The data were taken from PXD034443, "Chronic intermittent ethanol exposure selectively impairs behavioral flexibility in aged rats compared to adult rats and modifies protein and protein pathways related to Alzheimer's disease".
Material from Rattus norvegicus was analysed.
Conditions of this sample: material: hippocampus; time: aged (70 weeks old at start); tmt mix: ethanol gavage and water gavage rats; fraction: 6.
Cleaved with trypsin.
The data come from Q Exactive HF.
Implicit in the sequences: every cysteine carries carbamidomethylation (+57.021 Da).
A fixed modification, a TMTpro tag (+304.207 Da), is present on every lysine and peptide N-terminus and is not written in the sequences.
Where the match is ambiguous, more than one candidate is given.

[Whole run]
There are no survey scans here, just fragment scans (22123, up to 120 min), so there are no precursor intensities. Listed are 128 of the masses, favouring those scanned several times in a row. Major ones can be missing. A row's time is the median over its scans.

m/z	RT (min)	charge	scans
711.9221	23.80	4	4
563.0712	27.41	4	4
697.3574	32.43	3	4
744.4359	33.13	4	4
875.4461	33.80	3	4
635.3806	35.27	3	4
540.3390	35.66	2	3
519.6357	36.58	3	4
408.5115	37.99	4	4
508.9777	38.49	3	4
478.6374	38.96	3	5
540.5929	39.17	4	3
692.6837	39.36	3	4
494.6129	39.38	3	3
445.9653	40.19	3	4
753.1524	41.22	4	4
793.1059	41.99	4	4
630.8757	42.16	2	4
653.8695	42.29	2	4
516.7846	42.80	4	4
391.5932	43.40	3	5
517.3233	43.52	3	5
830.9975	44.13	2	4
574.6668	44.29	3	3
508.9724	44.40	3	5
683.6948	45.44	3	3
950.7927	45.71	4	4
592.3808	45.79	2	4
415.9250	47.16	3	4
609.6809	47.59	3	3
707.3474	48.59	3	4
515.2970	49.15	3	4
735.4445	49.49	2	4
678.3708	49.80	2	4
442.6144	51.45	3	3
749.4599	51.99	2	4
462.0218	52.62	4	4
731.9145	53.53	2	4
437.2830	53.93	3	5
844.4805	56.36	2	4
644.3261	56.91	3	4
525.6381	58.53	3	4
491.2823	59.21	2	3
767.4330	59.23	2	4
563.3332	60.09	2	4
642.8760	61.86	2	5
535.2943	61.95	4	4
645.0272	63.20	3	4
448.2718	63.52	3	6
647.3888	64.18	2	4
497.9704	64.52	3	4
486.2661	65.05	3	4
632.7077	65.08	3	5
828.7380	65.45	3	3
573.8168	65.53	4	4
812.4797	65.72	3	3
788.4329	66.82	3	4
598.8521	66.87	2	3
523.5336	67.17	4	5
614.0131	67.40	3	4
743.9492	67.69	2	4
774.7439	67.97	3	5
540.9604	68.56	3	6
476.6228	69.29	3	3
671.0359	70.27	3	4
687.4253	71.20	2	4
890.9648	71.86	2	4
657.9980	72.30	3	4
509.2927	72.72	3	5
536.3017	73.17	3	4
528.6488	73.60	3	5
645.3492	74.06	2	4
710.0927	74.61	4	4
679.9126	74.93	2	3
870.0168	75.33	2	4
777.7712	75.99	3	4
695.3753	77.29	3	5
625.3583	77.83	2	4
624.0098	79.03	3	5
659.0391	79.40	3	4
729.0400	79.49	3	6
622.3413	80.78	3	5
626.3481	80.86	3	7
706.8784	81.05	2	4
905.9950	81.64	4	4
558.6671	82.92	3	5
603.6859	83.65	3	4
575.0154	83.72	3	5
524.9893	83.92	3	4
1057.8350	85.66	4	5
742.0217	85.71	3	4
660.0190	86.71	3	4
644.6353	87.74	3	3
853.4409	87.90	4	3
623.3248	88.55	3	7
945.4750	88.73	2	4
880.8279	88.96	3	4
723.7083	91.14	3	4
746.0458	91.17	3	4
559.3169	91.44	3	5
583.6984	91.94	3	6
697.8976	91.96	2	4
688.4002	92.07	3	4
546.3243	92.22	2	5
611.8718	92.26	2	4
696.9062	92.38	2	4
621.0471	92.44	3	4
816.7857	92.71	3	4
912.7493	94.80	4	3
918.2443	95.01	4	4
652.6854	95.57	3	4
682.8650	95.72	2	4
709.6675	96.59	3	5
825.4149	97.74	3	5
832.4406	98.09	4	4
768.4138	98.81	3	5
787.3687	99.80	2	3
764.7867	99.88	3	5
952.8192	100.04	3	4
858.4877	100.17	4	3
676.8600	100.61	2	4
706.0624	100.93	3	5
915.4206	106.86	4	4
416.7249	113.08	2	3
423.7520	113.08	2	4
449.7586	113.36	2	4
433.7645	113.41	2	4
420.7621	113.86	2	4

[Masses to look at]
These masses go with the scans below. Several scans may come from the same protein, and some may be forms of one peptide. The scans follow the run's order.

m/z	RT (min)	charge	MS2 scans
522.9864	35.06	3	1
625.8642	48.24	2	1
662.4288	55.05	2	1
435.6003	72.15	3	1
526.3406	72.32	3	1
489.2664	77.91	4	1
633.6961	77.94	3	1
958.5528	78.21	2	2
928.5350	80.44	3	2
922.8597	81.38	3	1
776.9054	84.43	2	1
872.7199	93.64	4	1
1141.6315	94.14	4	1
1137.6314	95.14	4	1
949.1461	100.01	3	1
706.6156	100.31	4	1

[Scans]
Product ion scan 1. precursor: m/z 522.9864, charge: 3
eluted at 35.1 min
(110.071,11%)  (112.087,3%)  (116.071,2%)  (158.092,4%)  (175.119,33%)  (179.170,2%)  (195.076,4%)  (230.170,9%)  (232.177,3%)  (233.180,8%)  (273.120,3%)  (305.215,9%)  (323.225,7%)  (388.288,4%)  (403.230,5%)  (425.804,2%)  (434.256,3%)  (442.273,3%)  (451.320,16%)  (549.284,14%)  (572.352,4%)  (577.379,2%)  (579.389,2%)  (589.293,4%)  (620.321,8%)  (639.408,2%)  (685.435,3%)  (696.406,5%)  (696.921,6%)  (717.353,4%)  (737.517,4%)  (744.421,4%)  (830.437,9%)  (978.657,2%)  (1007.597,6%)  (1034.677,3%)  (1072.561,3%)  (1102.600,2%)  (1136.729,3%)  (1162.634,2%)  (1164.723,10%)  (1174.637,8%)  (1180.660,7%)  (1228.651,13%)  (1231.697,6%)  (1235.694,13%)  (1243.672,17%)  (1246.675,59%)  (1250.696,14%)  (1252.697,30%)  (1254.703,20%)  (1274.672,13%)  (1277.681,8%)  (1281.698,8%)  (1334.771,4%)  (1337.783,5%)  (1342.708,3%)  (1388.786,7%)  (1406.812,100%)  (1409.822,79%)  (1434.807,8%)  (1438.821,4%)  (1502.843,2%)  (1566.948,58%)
Assignment: KLQGEIDR (prob. 90%)
Source protein: CCR4-NOT transcription complex, subunit 3 (Cnot3, D3ZUV9)
Annotated peaks: immonium R-17 = 112.087; y1-17 = 158.092; y1 = 175.119; y2-17 = 273.120; whole tag = 305.215; y3 = 403.230; b2^2 = 425.804; y5 = 589.293; b6^2 = 639.408; b7^2 = 696.921; y6 = 717.353; b1 = 737.517; y7 = 830.437; b3 = 978.657; a5 = 1136.729; b5 = 1164.723; p = 1566.948

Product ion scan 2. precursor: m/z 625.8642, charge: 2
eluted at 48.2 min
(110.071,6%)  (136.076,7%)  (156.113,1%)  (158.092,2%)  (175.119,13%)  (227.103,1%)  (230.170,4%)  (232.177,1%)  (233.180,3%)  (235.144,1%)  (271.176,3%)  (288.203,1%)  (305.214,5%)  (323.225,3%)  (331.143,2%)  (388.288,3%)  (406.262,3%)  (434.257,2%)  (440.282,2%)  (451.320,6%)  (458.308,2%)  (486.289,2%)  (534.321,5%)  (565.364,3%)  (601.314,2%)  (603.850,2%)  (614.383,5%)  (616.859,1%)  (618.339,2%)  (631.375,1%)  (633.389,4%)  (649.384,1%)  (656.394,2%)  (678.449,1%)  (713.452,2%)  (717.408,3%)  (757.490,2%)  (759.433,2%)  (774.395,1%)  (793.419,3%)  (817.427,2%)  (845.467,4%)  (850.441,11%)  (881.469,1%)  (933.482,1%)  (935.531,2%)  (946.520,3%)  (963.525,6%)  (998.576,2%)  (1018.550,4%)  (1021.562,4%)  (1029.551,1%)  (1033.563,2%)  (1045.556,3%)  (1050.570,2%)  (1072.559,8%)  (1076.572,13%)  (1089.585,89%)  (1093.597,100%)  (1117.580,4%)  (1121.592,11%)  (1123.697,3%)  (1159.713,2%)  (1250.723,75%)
Assignment: TQVCGILR (prob. 90%)
Source protein: Glucose-6-phosphate 1-dehydrogenase (G6pdx, P05370)
Annotated peaks: y1-17 = 158.092; y1 = 175.119; y2-17 = 271.176; y2 = 288.203; whole tag = 305.214; b1 = 406.262; y4 = 458.308; b2 = 534.321; y5-17 = 601.314; p-18^2 = 616.859; y5 = 618.339; b3 = 633.389; y6 = 717.408; b4 = 793.419; y7 = 845.467; b5 = 850.441; a6 = 935.531; b6 = 963.525; p = 1250.723

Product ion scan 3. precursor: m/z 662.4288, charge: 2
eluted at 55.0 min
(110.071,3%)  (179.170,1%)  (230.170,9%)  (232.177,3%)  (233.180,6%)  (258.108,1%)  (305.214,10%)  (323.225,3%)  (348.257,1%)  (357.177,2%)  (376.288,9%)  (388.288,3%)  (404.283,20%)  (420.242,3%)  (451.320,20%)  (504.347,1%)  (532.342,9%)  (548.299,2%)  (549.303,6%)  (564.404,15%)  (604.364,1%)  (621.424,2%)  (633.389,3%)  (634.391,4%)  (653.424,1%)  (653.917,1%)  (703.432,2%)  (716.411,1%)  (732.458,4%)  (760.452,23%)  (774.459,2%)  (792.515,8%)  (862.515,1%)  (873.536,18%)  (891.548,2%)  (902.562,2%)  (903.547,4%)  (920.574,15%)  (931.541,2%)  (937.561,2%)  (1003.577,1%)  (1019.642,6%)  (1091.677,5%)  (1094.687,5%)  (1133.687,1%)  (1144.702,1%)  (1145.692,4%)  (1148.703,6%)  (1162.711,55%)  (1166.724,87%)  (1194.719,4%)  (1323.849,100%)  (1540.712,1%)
Assignment: GELVAVK (prob. 50%); GILDAVK (prob. 10%)
Source protein: Mitogen-activated protein kinase kinase kinase 11 (Map3k11, Q66HA1), if the peptide is right
Annotated peaks (top candidate): whole tag = 305.214; y1 = 451.320; b3 = 604.364; y3 = 621.424; p-18^2 = 653.424; p-17^2 = 653.917; b4 = 703.432; b5 = 774.459; b6 = 873.536; p = 1323.849

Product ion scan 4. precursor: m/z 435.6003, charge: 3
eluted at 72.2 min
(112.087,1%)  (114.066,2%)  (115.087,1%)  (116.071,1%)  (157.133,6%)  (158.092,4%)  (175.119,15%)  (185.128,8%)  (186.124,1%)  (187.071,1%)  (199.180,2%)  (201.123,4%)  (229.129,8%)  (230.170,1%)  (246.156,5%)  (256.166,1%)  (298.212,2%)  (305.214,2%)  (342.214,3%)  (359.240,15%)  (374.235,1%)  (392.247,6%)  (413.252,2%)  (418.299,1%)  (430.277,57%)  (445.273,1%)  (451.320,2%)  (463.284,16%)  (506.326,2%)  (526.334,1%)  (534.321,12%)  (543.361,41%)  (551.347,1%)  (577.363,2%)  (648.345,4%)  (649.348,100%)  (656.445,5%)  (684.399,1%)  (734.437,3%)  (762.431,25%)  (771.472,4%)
Assignment: SAADIIALAR (prob. 99%)
Source protein: Dihydropyrimidinase-related protein 1 (Crmp1, Q62950)
Annotated peaks: immonium R-17 = 112.087; int IA-28 = 157.133; y1-17 = 158.092; y1 = 175.119; int IA = 185.128; int AD = 187.071; y2-17 = 229.129; y2 = 246.156; int ALA = 256.166; int IIA = 298.212; whole tag = 305.214; y3-17 = 342.214; y3 = 359.240; b1 = 392.247; y4-17 = 413.252; y4 = 430.277; b2-18 = 445.273; b2 = 463.284; a3 = 506.326; y5-17 = 526.334; b3 = 534.321; y5 = 543.361; b4 = 649.348; y6 = 656.445; a5 = 734.437; b5 = 762.431; y7 = 771.472

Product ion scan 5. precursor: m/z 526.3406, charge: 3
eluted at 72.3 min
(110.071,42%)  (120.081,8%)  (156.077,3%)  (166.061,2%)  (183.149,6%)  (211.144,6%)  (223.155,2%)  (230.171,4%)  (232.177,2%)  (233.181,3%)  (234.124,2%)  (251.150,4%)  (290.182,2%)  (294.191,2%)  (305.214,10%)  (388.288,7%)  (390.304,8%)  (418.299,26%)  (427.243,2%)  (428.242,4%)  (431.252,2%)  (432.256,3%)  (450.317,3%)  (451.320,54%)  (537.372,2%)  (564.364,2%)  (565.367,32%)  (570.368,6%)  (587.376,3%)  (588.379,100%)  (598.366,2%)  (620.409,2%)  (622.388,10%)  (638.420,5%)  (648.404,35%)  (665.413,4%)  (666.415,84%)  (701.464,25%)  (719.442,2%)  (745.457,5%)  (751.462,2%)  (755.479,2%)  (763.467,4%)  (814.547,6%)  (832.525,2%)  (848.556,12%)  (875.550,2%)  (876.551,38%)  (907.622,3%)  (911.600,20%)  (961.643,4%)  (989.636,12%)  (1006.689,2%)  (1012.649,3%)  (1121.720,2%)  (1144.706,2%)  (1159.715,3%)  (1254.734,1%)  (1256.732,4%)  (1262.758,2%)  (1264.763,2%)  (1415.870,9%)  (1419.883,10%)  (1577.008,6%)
Assignment: IFTPLLHK (prob. 99%)
Source protein: Glucose-6-phosphate 1-dehydrogenase (G6pdx, P05370)
Annotated peaks: immonium H = 110.071; immonium F = 120.081; int PL-28 = 183.149; int PL = 211.144; int LH-28 = 223.155; int LH = 251.150; whole tag = 305.214; a1 = 390.304; b1 = 418.299; y1 = 451.320; a2 = 537.372; b2 = 565.367; y2-18 = 570.368; y2 = 588.379; a3 = 638.420; b3-18 = 648.404; b3 = 666.415; y3 = 701.464; b4-18 = 745.457; b4 = 763.467; y4 = 814.547; a5 = 848.556; b5 = 876.551; y5 = 911.600; a6 = 961.643; b6 = 989.636; y6 = 1012.649; y7 = 1159.715; p = 1577.008

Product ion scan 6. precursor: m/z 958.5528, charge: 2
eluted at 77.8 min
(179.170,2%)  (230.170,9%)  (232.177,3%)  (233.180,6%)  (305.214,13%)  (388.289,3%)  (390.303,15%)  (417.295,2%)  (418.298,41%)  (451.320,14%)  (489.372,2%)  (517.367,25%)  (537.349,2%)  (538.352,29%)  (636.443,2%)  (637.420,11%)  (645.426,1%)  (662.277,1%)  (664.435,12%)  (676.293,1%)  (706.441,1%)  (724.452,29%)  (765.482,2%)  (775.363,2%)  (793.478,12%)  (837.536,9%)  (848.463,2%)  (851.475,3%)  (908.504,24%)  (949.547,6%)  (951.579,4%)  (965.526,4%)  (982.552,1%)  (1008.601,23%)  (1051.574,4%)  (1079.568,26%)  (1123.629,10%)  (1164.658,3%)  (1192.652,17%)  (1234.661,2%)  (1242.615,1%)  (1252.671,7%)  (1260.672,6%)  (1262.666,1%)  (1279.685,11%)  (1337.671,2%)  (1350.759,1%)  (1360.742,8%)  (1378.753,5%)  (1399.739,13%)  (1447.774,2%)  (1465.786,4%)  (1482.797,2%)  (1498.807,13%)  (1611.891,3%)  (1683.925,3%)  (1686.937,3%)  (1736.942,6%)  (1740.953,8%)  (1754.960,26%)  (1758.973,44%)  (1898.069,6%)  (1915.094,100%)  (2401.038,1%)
Assignment: IVFEDGNISVSK (prob. 99%)
Source protein: Dihydropyrimidinase-related protein 1 (Crmp1, Q62950)
Annotated peaks: whole tag = 305.214; a1 = 390.303; b1 = 418.298; y1 = 451.320; a2 = 489.372; b2 = 517.367; y2 = 538.352; a3 = 636.443; y3 = 637.420; b3 = 664.435; y4-18 = 706.441; y4 = 724.452; a4 = 765.482; b4 = 793.478; y5 = 837.536; b5 = 908.504; p-18^2 = 949.547; y6 = 951.579; b6 = 965.526; y7 = 1008.601; a7 = 1051.574; b7 = 1079.568; y8 = 1123.629; a8 = 1164.658; b8 = 1192.652; y9-18 = 1234.661; y9 = 1252.671; b9-17 = 1262.666; b9 = 1279.685; a10 = 1350.759; b10-18 = 1360.742; b10 = 1378.753; y10 = 1399.739; b11-18 = 1447.774; b11 = 1465.786; y11 = 1498.807

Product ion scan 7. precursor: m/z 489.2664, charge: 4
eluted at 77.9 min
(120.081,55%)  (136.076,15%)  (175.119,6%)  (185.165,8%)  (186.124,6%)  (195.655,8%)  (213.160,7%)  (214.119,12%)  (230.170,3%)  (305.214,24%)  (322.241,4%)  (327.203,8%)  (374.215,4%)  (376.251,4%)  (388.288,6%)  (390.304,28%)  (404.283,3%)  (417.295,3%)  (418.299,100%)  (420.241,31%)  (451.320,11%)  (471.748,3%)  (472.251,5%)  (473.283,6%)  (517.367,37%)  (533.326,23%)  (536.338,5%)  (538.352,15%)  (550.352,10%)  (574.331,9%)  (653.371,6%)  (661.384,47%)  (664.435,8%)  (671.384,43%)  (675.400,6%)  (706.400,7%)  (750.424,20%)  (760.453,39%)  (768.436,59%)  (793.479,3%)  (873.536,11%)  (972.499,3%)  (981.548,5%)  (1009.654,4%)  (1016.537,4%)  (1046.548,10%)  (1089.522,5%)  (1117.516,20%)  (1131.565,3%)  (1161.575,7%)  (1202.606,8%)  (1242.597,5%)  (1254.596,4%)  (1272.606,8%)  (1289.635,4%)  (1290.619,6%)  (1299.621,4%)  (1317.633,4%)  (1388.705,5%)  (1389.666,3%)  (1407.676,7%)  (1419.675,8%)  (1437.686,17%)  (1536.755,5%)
Against scan 6, this peptide measures about 37.95 Da heavier. Recurring here: that scan's b1, b2, b3, b4, y1 and y2. Moved by the same mass: scan 6's b7 to 1117.516, b9 to 1317.633, y8 to 1161.575, y9 to 1290.619, y10 to 1437.686.
Assignment: IVFEDGNISVSK, carrying a calcium ion in place of two protons (+37.947 Da) at an undetermined site (prob. 90%)
Source protein: Dihydropyrimidinase-related protein 1 (Crmp1, Q62950)
Annotated peaks: immonium F = 120.081; whole tag = 305.214; a1 = 390.304; b1 = 418.299; y1 = 451.320; b2 = 517.367; y2 = 538.352; b3 = 664.435; b4 = 793.479; a7 = 1089.522; b7 = 1117.516; y8 = 1161.575; y9-18 = 1272.606; a9 = 1289.635; y9 = 1290.619; b9-18 = 1299.621; b9 = 1317.633; y10-18 = 1419.675; y10 = 1437.686; y11 = 1536.755

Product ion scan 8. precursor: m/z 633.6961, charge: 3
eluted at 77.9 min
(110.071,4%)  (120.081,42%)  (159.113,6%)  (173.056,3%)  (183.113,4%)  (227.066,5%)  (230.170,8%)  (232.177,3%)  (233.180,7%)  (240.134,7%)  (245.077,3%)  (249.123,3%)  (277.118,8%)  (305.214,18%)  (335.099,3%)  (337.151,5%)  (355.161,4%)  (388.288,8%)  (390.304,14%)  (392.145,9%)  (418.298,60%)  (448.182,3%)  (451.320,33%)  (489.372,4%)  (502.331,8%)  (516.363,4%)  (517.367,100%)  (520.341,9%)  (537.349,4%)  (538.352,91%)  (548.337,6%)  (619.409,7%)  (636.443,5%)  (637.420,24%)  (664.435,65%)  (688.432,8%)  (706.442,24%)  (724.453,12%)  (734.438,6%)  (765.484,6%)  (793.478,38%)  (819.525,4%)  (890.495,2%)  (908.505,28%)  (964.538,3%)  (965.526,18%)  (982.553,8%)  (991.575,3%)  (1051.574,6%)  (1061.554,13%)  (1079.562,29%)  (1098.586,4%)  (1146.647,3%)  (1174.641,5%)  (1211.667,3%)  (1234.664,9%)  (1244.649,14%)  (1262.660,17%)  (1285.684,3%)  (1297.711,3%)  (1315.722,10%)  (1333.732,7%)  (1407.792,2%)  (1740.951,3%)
Against scan 6, the neutral mass is about 17.02 Da lighter. Recurring here: scan 6's b3, b4, b5, b6, y1, y2, y3 and y4. Moved by the same mass: scan 6's b9 to 1262.660, y7 to 991.575.
Assignment: IVFEDGN[-17.0265]ISVSK (prob. 65%)
Source protein: Dihydropyrimidinase-related protein 1 (Crmp1, Q62950), if the peptide is right
Annotated peaks: immonium F = 120.081; int DG = 173.056; int ED-18 = 227.066; int ED = 245.077; int FE-28 = 249.123; int FE = 277.118; whole tag = 305.214; int GN[-17.0265]IS = 355.161; a1 = 390.304; int FED = 392.145; b1 = 418.298; y1 = 451.320; a2 = 489.372; b2 = 517.367; y2-18 = 520.341; y2 = 538.352; y3-18 = 619.409; a3 = 636.443; y3 = 637.420; b3 = 664.435; y4-18 = 706.442; y4 = 724.453; a4 = 765.484; b4 = 793.478; y5-18 = 819.525; b5-18 = 890.495; b5 = 908.505; b6 = 965.526; y7 = 991.575; a9 = 1234.664; b9-18 = 1244.649; b9 = 1262.660

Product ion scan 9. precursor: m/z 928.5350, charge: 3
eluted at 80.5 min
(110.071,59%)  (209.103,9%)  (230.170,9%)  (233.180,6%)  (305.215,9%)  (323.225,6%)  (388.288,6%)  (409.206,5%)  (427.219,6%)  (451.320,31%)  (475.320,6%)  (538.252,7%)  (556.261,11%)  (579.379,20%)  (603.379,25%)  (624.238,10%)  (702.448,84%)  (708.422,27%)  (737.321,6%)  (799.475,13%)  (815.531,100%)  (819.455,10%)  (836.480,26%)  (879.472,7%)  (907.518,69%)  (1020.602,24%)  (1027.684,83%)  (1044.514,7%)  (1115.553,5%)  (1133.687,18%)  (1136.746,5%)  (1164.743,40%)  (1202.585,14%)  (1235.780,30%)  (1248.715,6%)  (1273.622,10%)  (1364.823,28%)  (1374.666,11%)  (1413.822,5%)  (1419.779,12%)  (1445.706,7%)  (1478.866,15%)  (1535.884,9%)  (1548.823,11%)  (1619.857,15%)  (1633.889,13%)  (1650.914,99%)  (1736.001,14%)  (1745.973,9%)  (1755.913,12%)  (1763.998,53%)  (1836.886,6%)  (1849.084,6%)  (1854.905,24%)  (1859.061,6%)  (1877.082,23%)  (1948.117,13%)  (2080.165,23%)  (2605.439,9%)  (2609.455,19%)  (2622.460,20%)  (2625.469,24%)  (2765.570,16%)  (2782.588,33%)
Assignment: GLGAVILVHAENGDLIAQEQK (prob. 99%)
Source protein: Dihydropyrimidinase-related protein 1 (Crmp1, Q62950)
Annotated peaks: immonium H = 110.071; int HA = 209.103; whole tag = 305.215; y1 = 451.320; b2 = 475.320; y2 = 579.379; b4 = 603.379; b5 = 702.448; y3 = 708.422; b6 = 815.531; y4-17 = 819.455; y4 = 836.480; y5 = 907.518; y6 = 1020.602; b8 = 1027.684; y7 = 1133.687; a9 = 1136.746; b9 = 1164.743; b10 = 1235.780; y8 = 1248.715; b11 = 1364.823; y10 = 1419.779; b12 = 1478.866; b13 = 1535.884; y11 = 1548.823; y12 = 1619.857; b14-17 = 1633.889; b14 = 1650.914; a15 = 1736.001; b15-18 = 1745.973; b15 = 1763.998; a16 = 1849.084; b16-18 = 1859.061; b16 = 1877.082; b17 = 1948.117

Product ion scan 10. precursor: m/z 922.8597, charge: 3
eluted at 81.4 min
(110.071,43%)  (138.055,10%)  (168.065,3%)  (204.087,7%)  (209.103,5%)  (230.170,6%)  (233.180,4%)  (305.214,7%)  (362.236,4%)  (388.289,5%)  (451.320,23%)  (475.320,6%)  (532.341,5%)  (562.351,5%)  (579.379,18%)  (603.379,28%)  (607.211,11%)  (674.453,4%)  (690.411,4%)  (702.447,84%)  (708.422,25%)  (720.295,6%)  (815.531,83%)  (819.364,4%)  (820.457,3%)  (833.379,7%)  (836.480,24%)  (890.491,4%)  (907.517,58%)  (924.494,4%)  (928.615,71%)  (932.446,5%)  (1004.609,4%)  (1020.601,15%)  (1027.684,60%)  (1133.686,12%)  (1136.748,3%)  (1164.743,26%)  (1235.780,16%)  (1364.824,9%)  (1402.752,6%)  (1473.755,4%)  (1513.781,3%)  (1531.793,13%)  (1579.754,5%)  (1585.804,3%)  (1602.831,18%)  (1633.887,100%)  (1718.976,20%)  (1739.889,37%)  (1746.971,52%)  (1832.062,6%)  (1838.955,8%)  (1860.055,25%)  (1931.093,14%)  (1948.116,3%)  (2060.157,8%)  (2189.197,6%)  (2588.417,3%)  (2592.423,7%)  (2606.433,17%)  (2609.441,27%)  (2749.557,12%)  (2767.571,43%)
Compared with scan 9, this peptide measures about 17.03 Da lighter. The peaks in common include scan 9's b11, y1, y2, y3, y4, y5, y6 and y7. Shifted by that mass: that scan's b14 to 1633.887, b15 to 1746.971, b16 to 1860.055, b17 to 1931.093, y10 to 1402.752.
Assignment: GLGAVILVHAEN[-17.0265]GDLIAQEQK (prob. 70%)
Source protein: Dihydropyrimidinase-related protein 1 (Crmp1, Q62950), if the peptide is right
Annotated peaks: immonium H = 110.071; int HA = 209.103; whole tag = 305.214; b1 = 362.236; y1 = 451.320; b2 = 475.320; b3 = 532.341; y2-17 = 562.351; y2 = 579.379; b4 = 603.379; a5 = 674.453; y3-18 = 690.411; b5 = 702.447; y3 = 708.422; b6 = 815.531; y4 = 836.480; y5-17 = 890.491; y5 = 907.517; b7 = 928.615; y6 = 1020.601; b8 = 1027.684; y7 = 1133.686; a9 = 1136.748; b9 = 1164.743; b10 = 1235.780; b11 = 1364.824; y10 = 1402.752; y11-18 = 1513.781; y11 = 1531.793; y12-17 = 1585.804; y12 = 1602.831; b14 = 1633.887; a15 = 1718.976; y13 = 1739.889; b15 = 1746.971; a16 = 1832.062; y14 = 1838.955; b16 = 1860.055; b17 = 1931.093

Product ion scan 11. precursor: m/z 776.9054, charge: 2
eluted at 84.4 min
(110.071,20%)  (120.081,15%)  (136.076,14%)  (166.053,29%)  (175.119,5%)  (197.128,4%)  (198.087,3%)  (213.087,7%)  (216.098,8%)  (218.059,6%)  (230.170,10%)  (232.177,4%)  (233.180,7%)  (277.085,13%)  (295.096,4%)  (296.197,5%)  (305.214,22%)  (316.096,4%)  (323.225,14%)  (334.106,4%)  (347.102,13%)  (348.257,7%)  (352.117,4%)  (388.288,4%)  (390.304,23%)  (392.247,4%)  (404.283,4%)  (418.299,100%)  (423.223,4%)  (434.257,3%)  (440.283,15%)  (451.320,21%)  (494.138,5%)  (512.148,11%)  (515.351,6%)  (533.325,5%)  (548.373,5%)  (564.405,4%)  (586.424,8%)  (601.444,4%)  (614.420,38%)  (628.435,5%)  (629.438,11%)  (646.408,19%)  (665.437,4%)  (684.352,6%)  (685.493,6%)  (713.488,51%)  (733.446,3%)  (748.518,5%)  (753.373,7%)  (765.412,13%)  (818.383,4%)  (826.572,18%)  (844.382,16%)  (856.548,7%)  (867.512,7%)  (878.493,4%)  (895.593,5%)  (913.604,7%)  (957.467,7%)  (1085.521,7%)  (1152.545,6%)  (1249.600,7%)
Assignment: LPVVISQCGEM[+15.9949] (prob. 99%)
Source protein: Peptidyl-prolyl cis-trans isomerase (Ppih, A6JZN2)
Annotated peaks: y1 = 166.053; int PV = 197.128; int SQ-18 = 198.087; int SQ = 216.098; int CG = 218.059; y2-18 = 277.085; y2 = 295.096; int PVV = 296.197; whole tag = 305.214; y3-18 = 334.106; int CGE = 347.102; y3 = 352.117; a1 = 390.304; b1 = 418.299; y4-18 = 494.138; y4 = 512.148; b2 = 515.351; a3 = 586.424; b3 = 614.420; a4 = 685.493; b4 = 713.488; b5 = 826.572; b6-18 = 895.593; b6 = 913.604

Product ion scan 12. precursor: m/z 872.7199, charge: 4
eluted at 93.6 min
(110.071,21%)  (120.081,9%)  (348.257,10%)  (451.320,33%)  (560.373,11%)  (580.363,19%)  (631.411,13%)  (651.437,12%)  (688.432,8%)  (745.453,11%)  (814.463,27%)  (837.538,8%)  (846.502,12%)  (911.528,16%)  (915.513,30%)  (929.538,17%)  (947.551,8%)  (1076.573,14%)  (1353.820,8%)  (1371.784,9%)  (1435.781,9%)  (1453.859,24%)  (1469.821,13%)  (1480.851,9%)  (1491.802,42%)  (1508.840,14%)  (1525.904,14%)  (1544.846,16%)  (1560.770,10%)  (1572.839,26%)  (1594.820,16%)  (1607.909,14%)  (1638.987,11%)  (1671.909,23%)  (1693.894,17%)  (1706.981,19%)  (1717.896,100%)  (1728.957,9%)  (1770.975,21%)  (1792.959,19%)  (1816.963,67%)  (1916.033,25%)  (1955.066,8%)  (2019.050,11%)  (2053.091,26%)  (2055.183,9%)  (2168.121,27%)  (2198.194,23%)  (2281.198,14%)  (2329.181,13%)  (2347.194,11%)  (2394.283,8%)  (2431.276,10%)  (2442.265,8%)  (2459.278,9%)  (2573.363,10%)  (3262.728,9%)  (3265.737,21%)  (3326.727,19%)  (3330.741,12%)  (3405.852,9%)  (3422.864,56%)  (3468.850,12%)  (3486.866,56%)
Assignment: AALAGGTTM[+15.9949]IIDHVVPEPGSSLLTSFEK with a sodium ion in place of a proton (+21.982 Da); the site is not settled (prob. 90%)
Source protein: Dihydropyrimidinase-related protein 1 (Crmp1, Q62950)
Annotated peaks: immonium H = 110.071; immonium F = 120.081; a1 = 348.257; y1 = 451.320; b3 = 560.373; y2 = 580.363; b4 = 631.411; b5 = 688.432; b6 = 745.453; y4 = 814.463; b7 = 846.502; y5 = 915.513; b8-18 = 929.538; b8 = 947.551; b9-18 = 1076.573; b12-64 = 1371.784; b12 = 1435.781; y11 = 1469.821; b13-64 = 1508.840; a13 = 1544.846; b13 = 1572.839; b14-64 = 1607.909; b14 = 1671.909; b15-64 = 1706.981; y13 = 1717.896; b15 = 1770.975; y14 = 1816.963; y15 = 1916.033; b17-64 = 1955.066; b17 = 2019.050; y16 = 2053.091; y17 = 2168.121; y18 = 2281.198; b21-18 = 2329.181; b21 = 2347.194; y19 = 2394.283; b22-18 = 2442.265; b23 = 2573.363

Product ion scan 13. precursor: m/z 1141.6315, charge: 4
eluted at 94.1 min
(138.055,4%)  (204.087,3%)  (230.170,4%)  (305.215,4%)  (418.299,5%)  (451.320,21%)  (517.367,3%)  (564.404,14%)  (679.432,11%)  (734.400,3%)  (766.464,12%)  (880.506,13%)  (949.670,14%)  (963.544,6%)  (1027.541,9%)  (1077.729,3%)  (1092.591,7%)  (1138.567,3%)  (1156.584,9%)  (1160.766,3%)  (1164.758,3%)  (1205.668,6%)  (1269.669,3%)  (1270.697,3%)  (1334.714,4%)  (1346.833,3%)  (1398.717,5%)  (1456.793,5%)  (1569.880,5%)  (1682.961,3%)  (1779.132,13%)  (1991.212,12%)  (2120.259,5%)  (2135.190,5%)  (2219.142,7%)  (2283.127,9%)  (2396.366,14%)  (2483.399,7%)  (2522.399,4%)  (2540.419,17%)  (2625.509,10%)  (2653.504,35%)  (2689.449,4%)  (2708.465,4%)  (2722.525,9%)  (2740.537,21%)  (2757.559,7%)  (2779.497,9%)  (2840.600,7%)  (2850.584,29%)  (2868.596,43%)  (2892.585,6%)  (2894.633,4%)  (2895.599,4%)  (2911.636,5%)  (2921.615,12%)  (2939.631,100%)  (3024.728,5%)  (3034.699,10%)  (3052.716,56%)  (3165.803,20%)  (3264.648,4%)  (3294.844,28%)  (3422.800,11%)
Assignment: IVKPNGEKPDEFESGISQALLELEM[+15.9949]NSDLK (prob. 99%)
Source protein: Small ribosomal subunit protein eS7 (Rps7, P62083)
Annotated peaks: whole tag = 305.215; b1 = 418.299; y1 = 451.320; b2 = 517.367; y2 = 564.404; y3 = 679.432; y4 = 766.464; y5 = 880.506; b3 = 949.670; y6-64 = 963.544; y6 = 1027.541; y7-64 = 1092.591; y7-18 = 1138.567; y7 = 1156.584; b5 = 1160.766; y8-64 = 1205.668; y8 = 1269.669; y9-64 = 1334.714; b7 = 1346.833; y9 = 1398.717; b8 = 1779.132; b10 = 1991.212; b11 = 2120.259; b13 = 2396.366; b14 = 2483.399; b15-18 = 2522.399; b15 = 2540.419; a16 = 2625.509; b16 = 2653.504; b17-18 = 2722.525; b17 = 2740.537; a18 = 2840.600; b18-18 = 2850.584; b18 = 2868.596; a19 = 2911.636; b19-18 = 2921.615; b19 = 2939.631; a20 = 3024.728; b20-18 = 3034.699; b20 = 3052.716; b21 = 3165.803; b22 = 3294.844

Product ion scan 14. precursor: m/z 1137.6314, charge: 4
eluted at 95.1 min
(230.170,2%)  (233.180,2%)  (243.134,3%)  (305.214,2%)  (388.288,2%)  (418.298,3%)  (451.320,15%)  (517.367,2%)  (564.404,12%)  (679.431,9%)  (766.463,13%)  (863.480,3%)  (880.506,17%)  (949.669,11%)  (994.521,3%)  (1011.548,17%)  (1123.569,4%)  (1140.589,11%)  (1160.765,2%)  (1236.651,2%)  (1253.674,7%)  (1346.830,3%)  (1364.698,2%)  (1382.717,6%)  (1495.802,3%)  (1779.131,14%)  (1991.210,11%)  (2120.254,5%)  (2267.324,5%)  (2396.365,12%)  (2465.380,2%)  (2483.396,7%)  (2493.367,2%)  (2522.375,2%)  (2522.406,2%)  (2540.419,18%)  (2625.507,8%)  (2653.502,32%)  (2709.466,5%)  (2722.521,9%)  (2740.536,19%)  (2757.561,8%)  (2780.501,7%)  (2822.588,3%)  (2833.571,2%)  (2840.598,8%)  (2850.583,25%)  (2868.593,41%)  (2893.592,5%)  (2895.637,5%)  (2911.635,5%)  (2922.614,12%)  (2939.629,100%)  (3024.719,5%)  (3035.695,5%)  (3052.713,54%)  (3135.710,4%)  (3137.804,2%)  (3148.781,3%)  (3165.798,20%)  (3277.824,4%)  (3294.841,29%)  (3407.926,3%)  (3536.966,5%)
Relative to scan 13, this peptide measures about 16.00 Da lighter. The peaks in common include scan 13's b20, b21, b22, y1, y2, y3, y4 and y5. Moved by the same mass: that scan's y6 to 1011.548, y7 to 1140.589, y8 to 1253.674, y9 to 1382.717.
Assignment: IVKPNGEKPDEFESGISQALLELEMNSDLK (prob. 99%)
Source protein: Small ribosomal subunit protein eS7 (Rps7, P62083)
Annotated peaks: int LE = 243.134; whole tag = 305.214; b1 = 418.298; y1 = 451.320; b2 = 517.367; y2 = 564.404; y3 = 679.431; y4 = 766.463; y5-17 = 863.480; y5 = 880.506; b3 = 949.669; y6-17 = 994.521; y6 = 1011.548; y7-17 = 1123.569; y7 = 1140.589; b5 = 1160.765; y8-17 = 1236.651; y8 = 1253.674; b7 = 1346.830; y9-18 = 1364.698; y9 = 1382.717; y10 = 1495.802; b8 = 1779.131; b10 = 1991.210; b11 = 2120.254; b12 = 2267.324; b13 = 2396.365; b14-18 = 2465.380; b14 = 2483.396; b15-18 = 2522.406; b15 = 2540.419; a16 = 2625.507; b16 = 2653.502; b17-18 = 2722.521; b17 = 2740.536; a18 = 2840.598; b18-18 = 2850.583; b18 = 2868.593; a19 = 2911.635; b19-17 = 2922.614; b19 = 2939.629; a20 = 3024.719; b20-17 = 3035.695; b20 = 3052.713; a21 = 3137.804; b21-17 = 3148.781; b21 = 3165.798; b22-17 = 3277.824; b22 = 3294.841; b23 = 3407.926; b24 = 3536.966

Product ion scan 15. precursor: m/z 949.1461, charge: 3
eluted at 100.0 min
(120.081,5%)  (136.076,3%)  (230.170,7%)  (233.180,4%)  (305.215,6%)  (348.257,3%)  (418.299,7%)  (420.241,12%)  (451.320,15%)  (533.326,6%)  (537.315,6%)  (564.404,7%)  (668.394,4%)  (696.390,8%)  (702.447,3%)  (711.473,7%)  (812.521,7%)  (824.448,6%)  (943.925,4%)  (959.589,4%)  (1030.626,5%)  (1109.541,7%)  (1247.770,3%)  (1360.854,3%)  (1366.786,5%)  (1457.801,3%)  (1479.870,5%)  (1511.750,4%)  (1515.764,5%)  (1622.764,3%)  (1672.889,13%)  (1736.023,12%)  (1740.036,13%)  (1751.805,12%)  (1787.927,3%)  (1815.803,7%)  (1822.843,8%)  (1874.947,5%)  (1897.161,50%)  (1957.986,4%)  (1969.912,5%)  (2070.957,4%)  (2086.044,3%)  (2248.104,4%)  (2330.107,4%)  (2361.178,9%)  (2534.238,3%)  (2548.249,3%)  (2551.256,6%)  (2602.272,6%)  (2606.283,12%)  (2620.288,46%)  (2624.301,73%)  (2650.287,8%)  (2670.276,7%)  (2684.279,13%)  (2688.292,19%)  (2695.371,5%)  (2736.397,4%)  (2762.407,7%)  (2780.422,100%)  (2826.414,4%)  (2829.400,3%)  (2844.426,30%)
Assignment: not identified

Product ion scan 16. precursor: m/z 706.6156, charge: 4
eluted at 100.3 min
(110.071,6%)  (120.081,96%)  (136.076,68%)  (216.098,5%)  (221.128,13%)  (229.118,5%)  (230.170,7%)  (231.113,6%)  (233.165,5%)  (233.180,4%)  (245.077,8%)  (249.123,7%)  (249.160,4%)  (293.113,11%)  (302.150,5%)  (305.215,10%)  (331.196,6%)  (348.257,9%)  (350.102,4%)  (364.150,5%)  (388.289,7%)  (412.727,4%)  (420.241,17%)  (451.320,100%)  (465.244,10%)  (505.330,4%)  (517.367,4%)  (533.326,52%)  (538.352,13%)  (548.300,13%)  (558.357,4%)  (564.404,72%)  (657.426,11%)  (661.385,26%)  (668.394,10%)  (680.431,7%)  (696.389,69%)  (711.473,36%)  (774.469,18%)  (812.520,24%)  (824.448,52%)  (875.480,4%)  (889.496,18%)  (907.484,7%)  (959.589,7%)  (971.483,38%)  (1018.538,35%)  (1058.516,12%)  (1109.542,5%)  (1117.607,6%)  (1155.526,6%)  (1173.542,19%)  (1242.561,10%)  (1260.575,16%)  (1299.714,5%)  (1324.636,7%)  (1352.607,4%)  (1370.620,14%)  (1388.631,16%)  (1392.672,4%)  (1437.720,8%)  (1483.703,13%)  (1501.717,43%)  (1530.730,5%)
Assignment: DLYQM[+15.9949]SDSQLYEAFTFLK (prob. 99%)
Source protein: Dihydropyrimidinase-related protein 1 (Crmp1, Q62950)
Annotated peaks: immonium F = 120.081; immonium Y = 136.076; int SQ = 216.098; int FT-28 = 221.128; int FT-18 = 231.113; int FT = 249.123; int YE = 293.113; whole tag = 305.215; int M[+15.9949]SD = 350.102; int YEA = 364.150; b1 = 420.241; y1 = 451.320; a2 = 505.330; b2 = 533.326; y2 = 564.404; a3 = 668.394; b3 = 696.389; y3 = 711.473; y4 = 812.520; b4 = 824.448; b5-64 = 907.484; y5 = 959.589; b5 = 971.483; b6 = 1058.516; b7-64 = 1109.542; b7-18 = 1155.526; b7 = 1173.542; b8-18 = 1242.561; b8 = 1260.575; b9-64 = 1324.636; b9-18 = 1370.620; b9 = 1388.631; b10-64 = 1437.720; b10-18 = 1483.703; b10 = 1501.717

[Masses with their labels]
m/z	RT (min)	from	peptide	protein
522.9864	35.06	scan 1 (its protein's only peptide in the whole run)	KLQGEIDR	Cnot3 (rests on one peptide)
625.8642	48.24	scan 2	TQVCGILR	G6pdx
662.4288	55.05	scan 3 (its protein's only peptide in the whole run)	GELVAVK (only a guess)	Map3k11, if the peptide is right (rests on one peptide)
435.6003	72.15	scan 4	SAADIIALAR	Crmp1
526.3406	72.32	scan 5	IFTPLLHK	G6pdx
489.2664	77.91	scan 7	IVFEDGNISVSK with a calcium ion in place of two protons (+37.947 Da); the site is not settled	Crmp1
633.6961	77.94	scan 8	IVFEDGN[-17.0265]ISVSK (uncertain)	Crmp1, if the peptide is right
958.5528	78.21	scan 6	IVFEDGNISVSK	Crmp1
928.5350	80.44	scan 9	GLGAVILVHAENGDLIAQEQK	Crmp1
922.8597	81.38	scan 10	GLGAVILVHAEN[-17.0265]GDLIAQEQK (uncertain)	Crmp1, if the peptide is right
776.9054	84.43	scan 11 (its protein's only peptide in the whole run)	LPVVISQCGEM[+15.9949]	Ppih (rests on one peptide)
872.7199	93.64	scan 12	AALAGGTTM[+15.9949]IIDHVVPEPGSSLLTSFEK plus a sodium ion in place of a proton (+21.982 Da), site not determined	Crmp1
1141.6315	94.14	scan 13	IVKPNGEKPDEFESGISQALLELEM[+15.9949]NSDLK	Rps7
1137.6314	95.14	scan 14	IVKPNGEKPDEFESGISQALLELEMNSDLK	Rps7
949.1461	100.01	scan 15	not assigned	-
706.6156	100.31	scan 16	DLYQM[+15.9949]SDSQLYEAFTFLK	Crmp1

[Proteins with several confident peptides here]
- Scans 2 and 5: 2 peptides of Glucose-6-phosphate 1-dehydrogenase (G6pdx, P05370). These scans cover residues 10-17 and 464-471 of its 515 residues.
- Scans 4, 6, 7, 9, 12 and 16: 5 peptides of Dihydropyrimidinase-related protein 1 (Crmp1, Q62950). These scans cover residues 95-122, 172-210, 259-268 and 452-463 of its 572 residues. Scans 8 and 10 may belong here too.